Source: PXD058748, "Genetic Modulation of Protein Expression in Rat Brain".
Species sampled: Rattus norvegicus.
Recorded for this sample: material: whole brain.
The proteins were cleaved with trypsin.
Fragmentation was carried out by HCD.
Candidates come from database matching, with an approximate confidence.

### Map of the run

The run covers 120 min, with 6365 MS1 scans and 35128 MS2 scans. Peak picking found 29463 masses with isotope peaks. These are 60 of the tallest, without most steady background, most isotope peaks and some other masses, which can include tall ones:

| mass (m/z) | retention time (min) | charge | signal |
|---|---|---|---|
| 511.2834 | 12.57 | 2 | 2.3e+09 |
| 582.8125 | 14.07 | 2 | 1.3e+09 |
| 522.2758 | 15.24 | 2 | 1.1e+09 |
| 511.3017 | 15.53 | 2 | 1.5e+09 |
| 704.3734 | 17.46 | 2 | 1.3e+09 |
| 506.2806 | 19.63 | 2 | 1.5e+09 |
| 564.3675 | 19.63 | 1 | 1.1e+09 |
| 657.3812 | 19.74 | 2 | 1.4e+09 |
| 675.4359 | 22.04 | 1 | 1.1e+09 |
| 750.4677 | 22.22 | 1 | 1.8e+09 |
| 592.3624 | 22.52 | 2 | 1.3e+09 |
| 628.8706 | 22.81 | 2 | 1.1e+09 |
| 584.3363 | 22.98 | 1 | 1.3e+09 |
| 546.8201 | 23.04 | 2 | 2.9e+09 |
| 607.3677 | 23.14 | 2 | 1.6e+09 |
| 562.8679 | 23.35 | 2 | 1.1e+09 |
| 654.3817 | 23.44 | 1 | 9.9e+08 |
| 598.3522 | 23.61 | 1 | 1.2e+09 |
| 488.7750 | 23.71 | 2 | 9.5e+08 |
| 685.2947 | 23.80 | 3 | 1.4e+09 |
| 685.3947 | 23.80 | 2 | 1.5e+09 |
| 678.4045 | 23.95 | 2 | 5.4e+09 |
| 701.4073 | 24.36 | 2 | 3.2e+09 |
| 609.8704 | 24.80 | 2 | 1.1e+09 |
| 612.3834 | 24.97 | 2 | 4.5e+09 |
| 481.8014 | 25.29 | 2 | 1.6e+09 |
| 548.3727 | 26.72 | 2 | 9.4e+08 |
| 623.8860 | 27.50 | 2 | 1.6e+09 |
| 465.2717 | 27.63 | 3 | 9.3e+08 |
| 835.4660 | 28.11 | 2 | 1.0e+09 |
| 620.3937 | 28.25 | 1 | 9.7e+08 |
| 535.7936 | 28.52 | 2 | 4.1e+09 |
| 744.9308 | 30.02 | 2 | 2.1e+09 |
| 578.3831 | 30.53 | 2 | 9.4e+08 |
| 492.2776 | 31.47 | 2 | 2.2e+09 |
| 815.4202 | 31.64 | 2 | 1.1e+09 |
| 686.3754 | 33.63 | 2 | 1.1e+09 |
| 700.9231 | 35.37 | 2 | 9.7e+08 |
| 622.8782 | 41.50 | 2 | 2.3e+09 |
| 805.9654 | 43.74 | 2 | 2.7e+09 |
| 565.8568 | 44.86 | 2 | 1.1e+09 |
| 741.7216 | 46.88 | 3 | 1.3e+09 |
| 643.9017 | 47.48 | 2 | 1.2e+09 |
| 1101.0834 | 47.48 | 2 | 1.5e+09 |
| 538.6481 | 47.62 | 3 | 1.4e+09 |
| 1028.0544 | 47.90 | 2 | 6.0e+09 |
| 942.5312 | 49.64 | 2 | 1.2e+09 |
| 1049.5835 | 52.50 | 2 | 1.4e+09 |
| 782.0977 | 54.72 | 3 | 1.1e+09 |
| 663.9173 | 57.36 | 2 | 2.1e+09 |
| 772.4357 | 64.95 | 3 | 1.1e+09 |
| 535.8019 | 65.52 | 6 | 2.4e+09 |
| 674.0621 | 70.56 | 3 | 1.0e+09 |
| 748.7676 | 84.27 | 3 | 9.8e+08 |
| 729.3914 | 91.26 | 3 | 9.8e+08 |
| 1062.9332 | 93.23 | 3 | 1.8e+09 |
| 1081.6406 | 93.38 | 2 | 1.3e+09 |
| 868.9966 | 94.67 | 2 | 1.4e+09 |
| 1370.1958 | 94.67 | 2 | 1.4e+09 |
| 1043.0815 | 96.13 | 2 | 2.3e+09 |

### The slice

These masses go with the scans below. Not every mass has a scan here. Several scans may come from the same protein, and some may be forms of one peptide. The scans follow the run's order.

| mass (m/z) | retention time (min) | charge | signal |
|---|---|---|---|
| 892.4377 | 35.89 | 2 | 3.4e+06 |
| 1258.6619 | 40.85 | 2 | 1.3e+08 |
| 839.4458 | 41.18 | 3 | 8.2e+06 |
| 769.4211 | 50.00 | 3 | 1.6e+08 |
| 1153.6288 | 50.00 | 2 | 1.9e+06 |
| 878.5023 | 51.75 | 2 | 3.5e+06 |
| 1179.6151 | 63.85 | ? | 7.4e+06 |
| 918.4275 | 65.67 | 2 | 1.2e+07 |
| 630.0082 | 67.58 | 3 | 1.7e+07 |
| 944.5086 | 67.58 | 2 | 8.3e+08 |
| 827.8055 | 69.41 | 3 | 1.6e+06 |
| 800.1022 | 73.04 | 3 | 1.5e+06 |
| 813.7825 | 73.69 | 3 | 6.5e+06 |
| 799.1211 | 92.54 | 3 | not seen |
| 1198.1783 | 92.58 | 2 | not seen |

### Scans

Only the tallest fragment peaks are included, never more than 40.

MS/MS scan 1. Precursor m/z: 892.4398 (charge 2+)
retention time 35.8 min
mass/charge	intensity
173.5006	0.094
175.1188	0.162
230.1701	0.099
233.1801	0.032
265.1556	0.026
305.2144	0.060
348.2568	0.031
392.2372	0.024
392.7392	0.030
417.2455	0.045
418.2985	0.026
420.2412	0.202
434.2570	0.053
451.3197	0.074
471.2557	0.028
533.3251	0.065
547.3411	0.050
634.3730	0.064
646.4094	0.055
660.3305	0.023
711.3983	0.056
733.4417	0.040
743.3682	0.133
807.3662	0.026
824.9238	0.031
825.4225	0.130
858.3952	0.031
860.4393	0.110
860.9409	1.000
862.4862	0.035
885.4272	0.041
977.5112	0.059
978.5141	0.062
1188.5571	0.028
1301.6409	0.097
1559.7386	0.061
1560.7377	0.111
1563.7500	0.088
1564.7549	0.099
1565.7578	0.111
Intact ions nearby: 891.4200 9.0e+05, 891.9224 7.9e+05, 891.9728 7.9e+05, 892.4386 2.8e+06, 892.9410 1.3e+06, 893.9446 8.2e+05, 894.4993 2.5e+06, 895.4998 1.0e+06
What it could be:
1) [TMTpro]-DITVEDM[Oxidation]NELER (confidence 99%)
From: Similar to 5730405I09Rik protein (Predicted), isoform CRA_b (RGD1565969_predicted, A6KPN3)
Identified fragments:
b1: 420.2412
y1: 175.1188
y6-CH4SO: 743.3682
p-CH4SO++: 860.4393
b2: 533.3251
b3: 634.3730
b6 iso1: 978.5141
tag ion: 305.2144
b6: 977.5112
y3: 417.2455
b4: 733.4417
b5: 862.4862
y7-CH4SO: 858.3952
y6: 807.3662
y5: 660.3305

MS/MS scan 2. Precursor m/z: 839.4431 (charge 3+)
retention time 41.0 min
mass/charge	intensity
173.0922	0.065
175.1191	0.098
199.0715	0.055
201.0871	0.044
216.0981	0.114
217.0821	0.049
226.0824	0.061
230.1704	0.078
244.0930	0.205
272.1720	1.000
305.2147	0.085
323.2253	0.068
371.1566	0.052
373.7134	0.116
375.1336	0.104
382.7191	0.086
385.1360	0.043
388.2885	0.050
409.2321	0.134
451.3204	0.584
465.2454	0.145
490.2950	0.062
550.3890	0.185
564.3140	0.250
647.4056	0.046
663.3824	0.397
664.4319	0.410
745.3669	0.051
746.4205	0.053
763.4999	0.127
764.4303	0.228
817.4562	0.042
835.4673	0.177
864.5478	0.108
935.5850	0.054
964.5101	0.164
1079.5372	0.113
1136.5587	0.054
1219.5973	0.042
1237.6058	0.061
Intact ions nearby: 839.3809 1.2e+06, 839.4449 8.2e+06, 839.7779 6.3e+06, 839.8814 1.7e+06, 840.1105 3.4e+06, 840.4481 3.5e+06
What it could be:
1) [TMTpro]-C[Carbamidomethyl]VVTAEDGTQSEATVNVK[TMTpro] (confidence 99%)
From: Neural cell adhesion molecule 1 (Ncam1, P13596)
Identified fragments:
y1: 451.3204
y3: 664.4319
b3: 663.3824
b2: 564.3140
b4: 764.4303
y2: 550.3890
b5: 835.4673
b6: 964.5101
b1: 465.2454
y4: 763.4999
int. QS: 216.0981
b7: 1079.5372
y5: 864.5478
tag ion: 305.2147
int. TA: 173.0922
b9: 1237.6058
int. SE-H2O: 199.0715
y6: 935.5850
b8: 1136.5587
b4-H2O: 746.4205
int. SE: 217.0821
y3-NH3: 647.4056
int. AE: 201.0871
b9-H2O: 1219.5973
b5-H2O: 817.4562

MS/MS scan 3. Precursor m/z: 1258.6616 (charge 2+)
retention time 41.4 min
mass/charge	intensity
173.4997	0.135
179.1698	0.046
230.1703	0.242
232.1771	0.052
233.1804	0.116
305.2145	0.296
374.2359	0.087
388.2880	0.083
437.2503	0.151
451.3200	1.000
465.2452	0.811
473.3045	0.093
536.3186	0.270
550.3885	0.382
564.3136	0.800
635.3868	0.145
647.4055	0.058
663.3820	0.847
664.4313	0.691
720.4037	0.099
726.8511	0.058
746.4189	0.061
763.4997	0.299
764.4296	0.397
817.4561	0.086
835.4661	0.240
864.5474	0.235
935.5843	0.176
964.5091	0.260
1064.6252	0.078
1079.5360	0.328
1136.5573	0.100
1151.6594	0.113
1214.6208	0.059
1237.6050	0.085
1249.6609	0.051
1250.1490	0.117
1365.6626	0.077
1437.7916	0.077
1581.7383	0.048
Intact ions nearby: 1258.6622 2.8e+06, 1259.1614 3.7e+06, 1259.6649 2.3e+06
Same neutral mass as scan 2, in a different charge state and at about the same time. Recurring here: that scan's b8, b9, y1, y2, y3, y4, y5 and y6.
What it could be:
1) [TMTpro]-C[Carbamidomethyl]VVTAEDGTQSEATVNVK[TMTpro] (confidence 99%)
From: Neural cell adhesion molecule 1 (Ncam1, P13596)
Identified fragments:
y1: 451.3200
b3: 663.3820
b1: 465.2452
b2: 564.3136
y3: 664.4313
b4: 764.4296
y2: 550.3885
b7: 1079.5360
y4: 763.4997
tag ion: 305.2145
a2: 536.3186
b6: 964.5091
b5: 835.4661
y5: 864.5474
y6: 935.5843
a1: 437.2503
a3: 635.3868
p-NH3++: 1250.1490
y8: 1151.6594
b8: 1136.5573
b5-H2O: 817.4561
b9: 1237.6050
y7: 1064.6252
b10: 1365.6626
y11: 1437.7916
b4-H2O: 746.4189
y3-NH3: 647.4055
p-H2O++: 1249.6609
b12: 1581.7383

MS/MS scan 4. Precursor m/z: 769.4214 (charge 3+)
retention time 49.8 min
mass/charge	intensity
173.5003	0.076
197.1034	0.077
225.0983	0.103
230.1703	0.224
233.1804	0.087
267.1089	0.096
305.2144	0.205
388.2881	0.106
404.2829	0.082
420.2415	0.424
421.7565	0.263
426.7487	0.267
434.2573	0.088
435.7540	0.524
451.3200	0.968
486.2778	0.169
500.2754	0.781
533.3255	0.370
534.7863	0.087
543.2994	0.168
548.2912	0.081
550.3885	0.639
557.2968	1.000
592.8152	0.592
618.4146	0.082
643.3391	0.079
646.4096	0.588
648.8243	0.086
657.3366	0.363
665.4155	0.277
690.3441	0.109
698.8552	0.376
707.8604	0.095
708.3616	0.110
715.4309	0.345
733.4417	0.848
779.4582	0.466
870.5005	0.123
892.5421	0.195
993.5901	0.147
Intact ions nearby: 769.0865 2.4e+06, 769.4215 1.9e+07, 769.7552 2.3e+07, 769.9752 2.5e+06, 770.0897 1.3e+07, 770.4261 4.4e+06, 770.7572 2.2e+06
What it could be:
1) [TMTpro]-DLLSHENAETLNDVK[TMTpro] (confidence 99%)
From: Calcium uniporter protein (Mcu, A6K3V1)
Identified fragments:
b7++: 557.2968
y1: 451.3200
b4: 733.4417
b6++: 500.2754
y2: 550.3885
b8++: 592.8152
b3: 646.4096
b5++: 435.7540
y4: 779.4582
b1: 420.2415
b10-H2O++: 698.8552
b2: 533.3255
b9++: 657.3366
b4-H2O: 715.4309
y3: 665.4155
b5-H2O++: 426.7487
tag ion: 305.2144
y5: 892.5421
y6: 993.5901
b5: 870.5005
b10++ iso1: 708.3616
int. SH: 225.0983
int. HE: 267.1089
b10++: 707.8604
b9-NH3++: 648.8243
a3: 618.4146
b7-H2O++: 548.2912
int. SH-CO: 197.1034

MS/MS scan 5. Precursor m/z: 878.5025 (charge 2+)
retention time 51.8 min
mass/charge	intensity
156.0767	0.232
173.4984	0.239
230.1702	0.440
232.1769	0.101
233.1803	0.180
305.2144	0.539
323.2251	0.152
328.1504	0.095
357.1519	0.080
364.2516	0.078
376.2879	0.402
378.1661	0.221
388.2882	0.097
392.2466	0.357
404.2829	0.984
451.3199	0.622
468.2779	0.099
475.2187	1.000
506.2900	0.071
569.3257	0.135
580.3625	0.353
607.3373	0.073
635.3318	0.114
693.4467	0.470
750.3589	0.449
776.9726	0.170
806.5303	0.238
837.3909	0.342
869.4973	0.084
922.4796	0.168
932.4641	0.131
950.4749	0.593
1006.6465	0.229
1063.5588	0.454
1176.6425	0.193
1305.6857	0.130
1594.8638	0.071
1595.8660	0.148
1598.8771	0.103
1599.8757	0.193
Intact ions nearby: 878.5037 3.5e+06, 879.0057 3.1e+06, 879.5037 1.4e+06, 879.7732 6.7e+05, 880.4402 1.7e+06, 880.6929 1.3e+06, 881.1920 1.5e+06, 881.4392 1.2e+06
What it could be:
1) [TMTpro]-SNEDSLILEK[TMTpro] (confidence 99%)
From: PHD finger protein 14 (Phf14, A0A0G2K7P2)
Identified fragments:
y1: 451.3199
b6: 950.4749
tag ion: 305.2144
y3: 693.4467
b7: 1063.5588
b4: 750.3589
b1: 392.2466
y2: 580.3625
b5: 837.3909
y4: 806.5303
y6: 1006.6465
b8: 1176.6425
a6: 922.4796
b6-H2O: 932.4641
b9: 1305.6857
b3: 635.3318
p-H2O++: 869.4973
a1: 364.2516
a3: 607.3373
b2: 506.2900

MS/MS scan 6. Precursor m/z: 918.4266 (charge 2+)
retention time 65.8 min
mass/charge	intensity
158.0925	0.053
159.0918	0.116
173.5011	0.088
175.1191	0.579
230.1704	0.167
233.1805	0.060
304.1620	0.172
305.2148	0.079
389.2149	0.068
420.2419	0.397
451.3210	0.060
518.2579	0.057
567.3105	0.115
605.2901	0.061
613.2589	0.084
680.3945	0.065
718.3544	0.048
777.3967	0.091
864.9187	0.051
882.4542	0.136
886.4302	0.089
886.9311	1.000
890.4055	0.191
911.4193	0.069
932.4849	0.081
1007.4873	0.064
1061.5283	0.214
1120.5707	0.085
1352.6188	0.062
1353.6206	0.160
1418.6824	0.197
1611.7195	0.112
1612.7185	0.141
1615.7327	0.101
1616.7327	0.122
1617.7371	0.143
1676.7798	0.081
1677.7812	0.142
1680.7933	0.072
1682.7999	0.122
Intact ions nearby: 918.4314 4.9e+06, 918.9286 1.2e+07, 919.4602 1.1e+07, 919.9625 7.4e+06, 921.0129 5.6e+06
What it could be:
1) [TMTpro]-DFLSDM[Oxidation]AMSEVDR (confidence 70%)
2) [TMTpro]-DFLSDMAM[Oxidation]SEVDR (confidence 30%)
Localization is not certain.
From: Ras/Rap GTPase-activating protein SynGAP (Syngap1, Q9QUH6)
Identified fragments for the leading candidate:
y1: 175.1191
b1: 420.2419
y8-CH4SO: 890.4055
b5: 882.4542
b2: 567.3105
p-CH4SO++: 886.4302
tag ion: 305.2148
y3: 389.2149
b3: 680.3945
y12-CH4SO: 1352.6188
y5: 605.2901
y4: 518.2579
y1-NH3: 158.0925

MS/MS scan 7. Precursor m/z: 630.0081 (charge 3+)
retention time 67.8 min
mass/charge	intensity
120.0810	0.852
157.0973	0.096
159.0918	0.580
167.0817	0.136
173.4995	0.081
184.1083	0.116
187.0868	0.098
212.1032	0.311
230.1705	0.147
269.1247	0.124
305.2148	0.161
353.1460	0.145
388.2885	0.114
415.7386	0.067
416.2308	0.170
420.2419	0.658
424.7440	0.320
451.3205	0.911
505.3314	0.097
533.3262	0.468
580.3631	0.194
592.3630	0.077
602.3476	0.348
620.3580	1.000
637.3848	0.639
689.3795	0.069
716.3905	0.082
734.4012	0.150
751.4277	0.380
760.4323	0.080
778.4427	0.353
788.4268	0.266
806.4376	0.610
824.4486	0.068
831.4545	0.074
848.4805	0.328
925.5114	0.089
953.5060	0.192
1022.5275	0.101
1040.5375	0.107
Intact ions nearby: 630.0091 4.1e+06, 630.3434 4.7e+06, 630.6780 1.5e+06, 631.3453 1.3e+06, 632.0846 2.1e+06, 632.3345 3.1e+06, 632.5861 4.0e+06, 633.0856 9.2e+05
What it could be:
1) [TMTpro]-DISWFSPNGEK[TMTpro] (confidence 99%)
From: Neural cell adhesion molecule 1 (Ncam1, P13596)
Identified fragments:
b3: 620.3580
y1: 451.3205
imm. F: 120.0810
b1: 420.2419
y3: 637.3848
b4: 806.4376
imm. W: 159.0918
b2: 533.3262
y4: 751.4277
a4: 778.4427
b3-H2O: 602.3476
y5: 848.4805
y5++: 424.7440
int. PN: 212.1032
b4-H2O: 788.4268
y2: 580.3631
b5: 953.5060
y5-NH3++: 416.2308
tag ion: 305.2148
y4-NH3: 734.4012
int. PNG: 269.1247
int. PN-CO: 184.1083
b6: 1040.5375
b6-H2O: 1022.5275
a2: 505.3314
a5: 925.5114
a3: 592.3630
y5-NH3: 831.4545
y5-H2O++: 415.7386

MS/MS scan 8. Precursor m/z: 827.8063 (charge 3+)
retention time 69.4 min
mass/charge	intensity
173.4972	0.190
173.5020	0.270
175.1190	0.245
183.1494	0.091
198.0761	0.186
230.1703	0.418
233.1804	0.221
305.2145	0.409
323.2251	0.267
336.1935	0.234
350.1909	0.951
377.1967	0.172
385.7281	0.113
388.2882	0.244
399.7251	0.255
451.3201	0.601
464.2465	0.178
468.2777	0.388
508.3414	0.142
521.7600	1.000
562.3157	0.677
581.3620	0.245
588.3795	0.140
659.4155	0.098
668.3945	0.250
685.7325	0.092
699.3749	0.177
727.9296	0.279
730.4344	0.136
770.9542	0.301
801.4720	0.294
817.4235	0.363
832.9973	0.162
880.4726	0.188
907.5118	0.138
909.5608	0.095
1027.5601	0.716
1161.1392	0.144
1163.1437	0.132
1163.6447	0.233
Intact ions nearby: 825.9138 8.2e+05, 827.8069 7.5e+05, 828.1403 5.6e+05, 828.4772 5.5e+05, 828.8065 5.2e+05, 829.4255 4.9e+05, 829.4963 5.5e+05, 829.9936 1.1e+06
What it could be:
1) [TMTpro]-YISPDAAK[TMTpro]PIPITEAMR (confidence 99%)
From: A-kinase anchor protein 10, mitochondrial (Akap10, A0A8I6ABZ8)
Identified fragments:
y9: 1027.5601
tag ion: 305.2145
b1: 468.2777
y7: 817.4235
y12++: 801.4720
b8++: 727.9296
b3: 668.3945
y1: 175.1190
b2: 581.3620
b5: 880.4726
y3: 377.1967
b10++: 832.9973
y14++: 907.5118
y10++: 730.4344

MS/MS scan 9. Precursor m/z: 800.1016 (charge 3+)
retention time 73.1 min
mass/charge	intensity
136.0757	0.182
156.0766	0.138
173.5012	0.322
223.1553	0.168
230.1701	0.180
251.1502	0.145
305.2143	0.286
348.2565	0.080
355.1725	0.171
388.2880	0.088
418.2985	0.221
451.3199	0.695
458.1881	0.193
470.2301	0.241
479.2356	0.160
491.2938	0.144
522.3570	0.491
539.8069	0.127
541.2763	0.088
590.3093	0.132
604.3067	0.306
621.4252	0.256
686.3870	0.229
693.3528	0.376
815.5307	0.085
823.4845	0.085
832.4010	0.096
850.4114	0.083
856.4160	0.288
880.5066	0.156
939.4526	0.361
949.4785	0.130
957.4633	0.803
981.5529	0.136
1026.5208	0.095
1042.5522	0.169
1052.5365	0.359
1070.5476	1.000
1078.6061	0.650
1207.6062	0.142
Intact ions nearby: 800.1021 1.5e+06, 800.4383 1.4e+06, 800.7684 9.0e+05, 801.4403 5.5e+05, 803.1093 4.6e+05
What it could be:
1) [TMTpro]-WSDYTLHLPTGSDVAK[TMTpro] (confidence 99%)
From: Transmembrane protein 168 (Tmem168, Q5PQM0)
Identified fragments:
b6: 1070.5476
b5: 957.4633
y1: 451.3199
y8: 1078.6061
y2: 522.3570
b3: 693.3528
b5-H2O: 939.4526
b6-H2O: 1052.5365
b7++: 604.3067
b4: 856.4160
tag ion: 305.2143
y3: 621.4252
int. PTGSD: 458.1881
imm. Y: 136.0757
a6: 1042.5522
int. LH-CO: 223.1553
y6: 880.5066
int. LH: 251.1502
b1: 491.2938
b7: 1207.6062
y7: 981.5529
y8++: 539.8069
y5: 823.4845

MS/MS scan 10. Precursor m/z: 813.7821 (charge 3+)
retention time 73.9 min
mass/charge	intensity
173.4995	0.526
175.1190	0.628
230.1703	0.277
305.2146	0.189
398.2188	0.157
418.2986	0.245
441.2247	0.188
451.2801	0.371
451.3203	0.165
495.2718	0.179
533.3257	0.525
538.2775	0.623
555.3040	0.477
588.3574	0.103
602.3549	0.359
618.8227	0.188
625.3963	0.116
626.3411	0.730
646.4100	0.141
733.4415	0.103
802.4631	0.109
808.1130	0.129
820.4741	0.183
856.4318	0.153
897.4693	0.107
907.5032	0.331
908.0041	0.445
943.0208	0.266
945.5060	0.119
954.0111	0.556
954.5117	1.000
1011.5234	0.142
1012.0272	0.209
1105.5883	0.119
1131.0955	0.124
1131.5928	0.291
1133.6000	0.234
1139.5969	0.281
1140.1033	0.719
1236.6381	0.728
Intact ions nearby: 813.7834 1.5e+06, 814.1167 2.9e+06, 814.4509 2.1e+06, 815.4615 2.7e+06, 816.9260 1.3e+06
What it could be:
1) [TMTpro]-LDISSLNRPPSVTEAPPWR (confidence 99%)
From: Stonin-2 (Ston2, D4AB66)
Identified fragments:
y17++ iso1: 954.5117
y5: 626.3411
y11: 1236.6381
y1: 175.1190
y4-NH3: 538.2775
y17++: 954.0111
b2: 533.3257
y4: 555.3040
b14++ iso1: 908.0041
b8++: 602.3549
b14++: 907.5032
b15++: 943.0208
b1: 418.2986
y18++ iso1: 1012.0272
tag ion: 305.2146
y11++: 618.8227
y3-NH3: 441.2247
b5: 820.4741
y7: 856.4318
y18++: 1011.5234
b3: 646.4100
p-NH3+++: 808.1130
y17-NH3++: 945.5060
b5-H2O: 802.4631
y16++: 897.4693
b4: 733.4415

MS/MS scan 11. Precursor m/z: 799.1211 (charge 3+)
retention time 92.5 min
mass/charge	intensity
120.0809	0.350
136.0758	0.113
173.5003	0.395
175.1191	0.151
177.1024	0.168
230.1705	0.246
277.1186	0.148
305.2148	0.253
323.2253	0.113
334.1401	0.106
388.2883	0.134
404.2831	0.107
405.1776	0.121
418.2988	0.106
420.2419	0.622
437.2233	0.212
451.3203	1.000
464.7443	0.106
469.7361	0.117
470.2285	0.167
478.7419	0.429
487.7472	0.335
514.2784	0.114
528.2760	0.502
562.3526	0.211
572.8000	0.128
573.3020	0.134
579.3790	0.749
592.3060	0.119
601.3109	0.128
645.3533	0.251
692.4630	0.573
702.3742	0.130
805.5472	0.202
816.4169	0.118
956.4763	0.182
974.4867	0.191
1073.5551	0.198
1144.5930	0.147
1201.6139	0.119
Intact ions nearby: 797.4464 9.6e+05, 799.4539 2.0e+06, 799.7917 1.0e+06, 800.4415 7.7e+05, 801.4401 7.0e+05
What it could be:
1) [TMTpro]-DPQGNGTVAGFELLLQK[TMTpro] (confidence 99%)
From: Growth arrest-specific protein 7 (Gas7, O55148)
Identified fragments:
y1: 451.3203
y2: 579.3790
b1: 420.2419
y3: 692.4630
imm. F: 120.0809
tag ion: 305.2148
b3: 645.3533
y2-NH3: 562.3526
y4: 805.5472
b8: 1073.5551
b7: 974.4867
b7-H2O: 956.4763
int. FE: 277.1186
b9: 1144.5930
b4: 702.3742
int. AGFE: 405.1776
b10: 1201.6139
b5: 816.4169
int. GFE: 334.1401

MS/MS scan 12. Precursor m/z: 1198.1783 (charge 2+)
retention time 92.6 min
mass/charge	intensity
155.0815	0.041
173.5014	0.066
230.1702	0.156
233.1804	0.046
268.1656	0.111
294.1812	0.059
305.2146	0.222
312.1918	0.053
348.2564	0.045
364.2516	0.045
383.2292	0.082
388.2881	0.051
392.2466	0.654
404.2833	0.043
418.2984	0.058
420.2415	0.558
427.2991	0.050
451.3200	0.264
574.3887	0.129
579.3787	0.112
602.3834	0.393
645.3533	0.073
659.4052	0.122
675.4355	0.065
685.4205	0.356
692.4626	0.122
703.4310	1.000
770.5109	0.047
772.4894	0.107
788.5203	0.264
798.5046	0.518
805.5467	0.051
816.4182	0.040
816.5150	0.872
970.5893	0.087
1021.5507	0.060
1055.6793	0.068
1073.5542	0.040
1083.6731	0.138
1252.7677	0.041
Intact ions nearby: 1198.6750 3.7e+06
The same neutral mass as scan 11, in a different charge state and at about the same time. The peaks in common include that scan's b1, b3, b5, b8, y1, y2, y3 and y4.
What it could be:
1) [TMTpro]-DPQGNGTVAGFELLLQK[TMTpro] (confidence 99%)
From: Growth arrest-specific protein 7 (Gas7, O55148)
Identified fragments:
a1: 392.2466
b1: 420.2415
y1: 451.3200
y4-NH3: 788.5203
tag ion: 305.2146
y3: 692.4626
y2: 579.3787
b3: 645.3533
y3-NH3: 675.4355
y4: 805.5467
b8: 1073.5542
b5: 816.4182

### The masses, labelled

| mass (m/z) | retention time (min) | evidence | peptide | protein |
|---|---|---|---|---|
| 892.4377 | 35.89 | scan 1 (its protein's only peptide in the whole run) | [TMTpro]-DITVEDM[Oxidation]NELER | Similar to 5730405I09Rik protein (Predicted), isoform CRA_b (A6KPN3) (rests on one peptide) |
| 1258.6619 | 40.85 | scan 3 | [TMTpro]-C[Carbamidomethyl]VVTAEDGTQSEATVNVK[TMTpro] | Ncam1 |
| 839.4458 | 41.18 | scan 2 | [TMTpro]-C[Carbamidomethyl]VVTAEDGTQSEATVNVK[TMTpro] | Ncam1 |
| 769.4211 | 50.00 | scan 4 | [TMTpro]-DLLSHENAETLNDVK[TMTpro] | Mcu |
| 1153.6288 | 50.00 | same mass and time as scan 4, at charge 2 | [TMTpro]-DLLSHENAETLNDVK[TMTpro] | Mcu |
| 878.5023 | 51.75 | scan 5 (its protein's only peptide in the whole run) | [TMTpro]-SNEDSLILEK[TMTpro] | Phf14 (rests on one peptide) |
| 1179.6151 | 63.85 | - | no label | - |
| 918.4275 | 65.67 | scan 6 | [TMTpro]-DFLSDM[Oxidation]AMSEVDR (site uncertain) | Syngap1 |
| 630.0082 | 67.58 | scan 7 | [TMTpro]-DISWFSPNGEK[TMTpro] | Ncam1 |
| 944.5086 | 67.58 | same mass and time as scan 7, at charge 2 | [TMTpro]-DISWFSPNGEK[TMTpro] | Ncam1 |
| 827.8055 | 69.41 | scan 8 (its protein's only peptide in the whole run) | [TMTpro]-YISPDAAK[TMTpro]PIPITEAMR | Akap10 (rests on one peptide) |
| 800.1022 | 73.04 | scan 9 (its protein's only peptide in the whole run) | [TMTpro]-WSDYTLHLPTGSDVAK[TMTpro] | Tmem168 (rests on one peptide) |
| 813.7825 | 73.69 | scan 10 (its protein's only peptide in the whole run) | [TMTpro]-LDISSLNRPPSVTEAPPWR | Ston2 (rests on one peptide) |
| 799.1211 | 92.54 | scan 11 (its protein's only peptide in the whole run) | [TMTpro]-DPQGNGTVAGFELLLQK[TMTpro] | Gas7 (rests on one peptide) |
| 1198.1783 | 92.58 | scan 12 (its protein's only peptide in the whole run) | [TMTpro]-DPQGNGTVAGFELLLQK[TMTpro] | Gas7 (rests on one peptide) |

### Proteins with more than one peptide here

- Scans 2, 3 and 7: 2 peptides of Neural cell adhesion molecule 1 (Ncam1, P13596). These scans cover residues 51-61 and 96-113 of its 858 residues.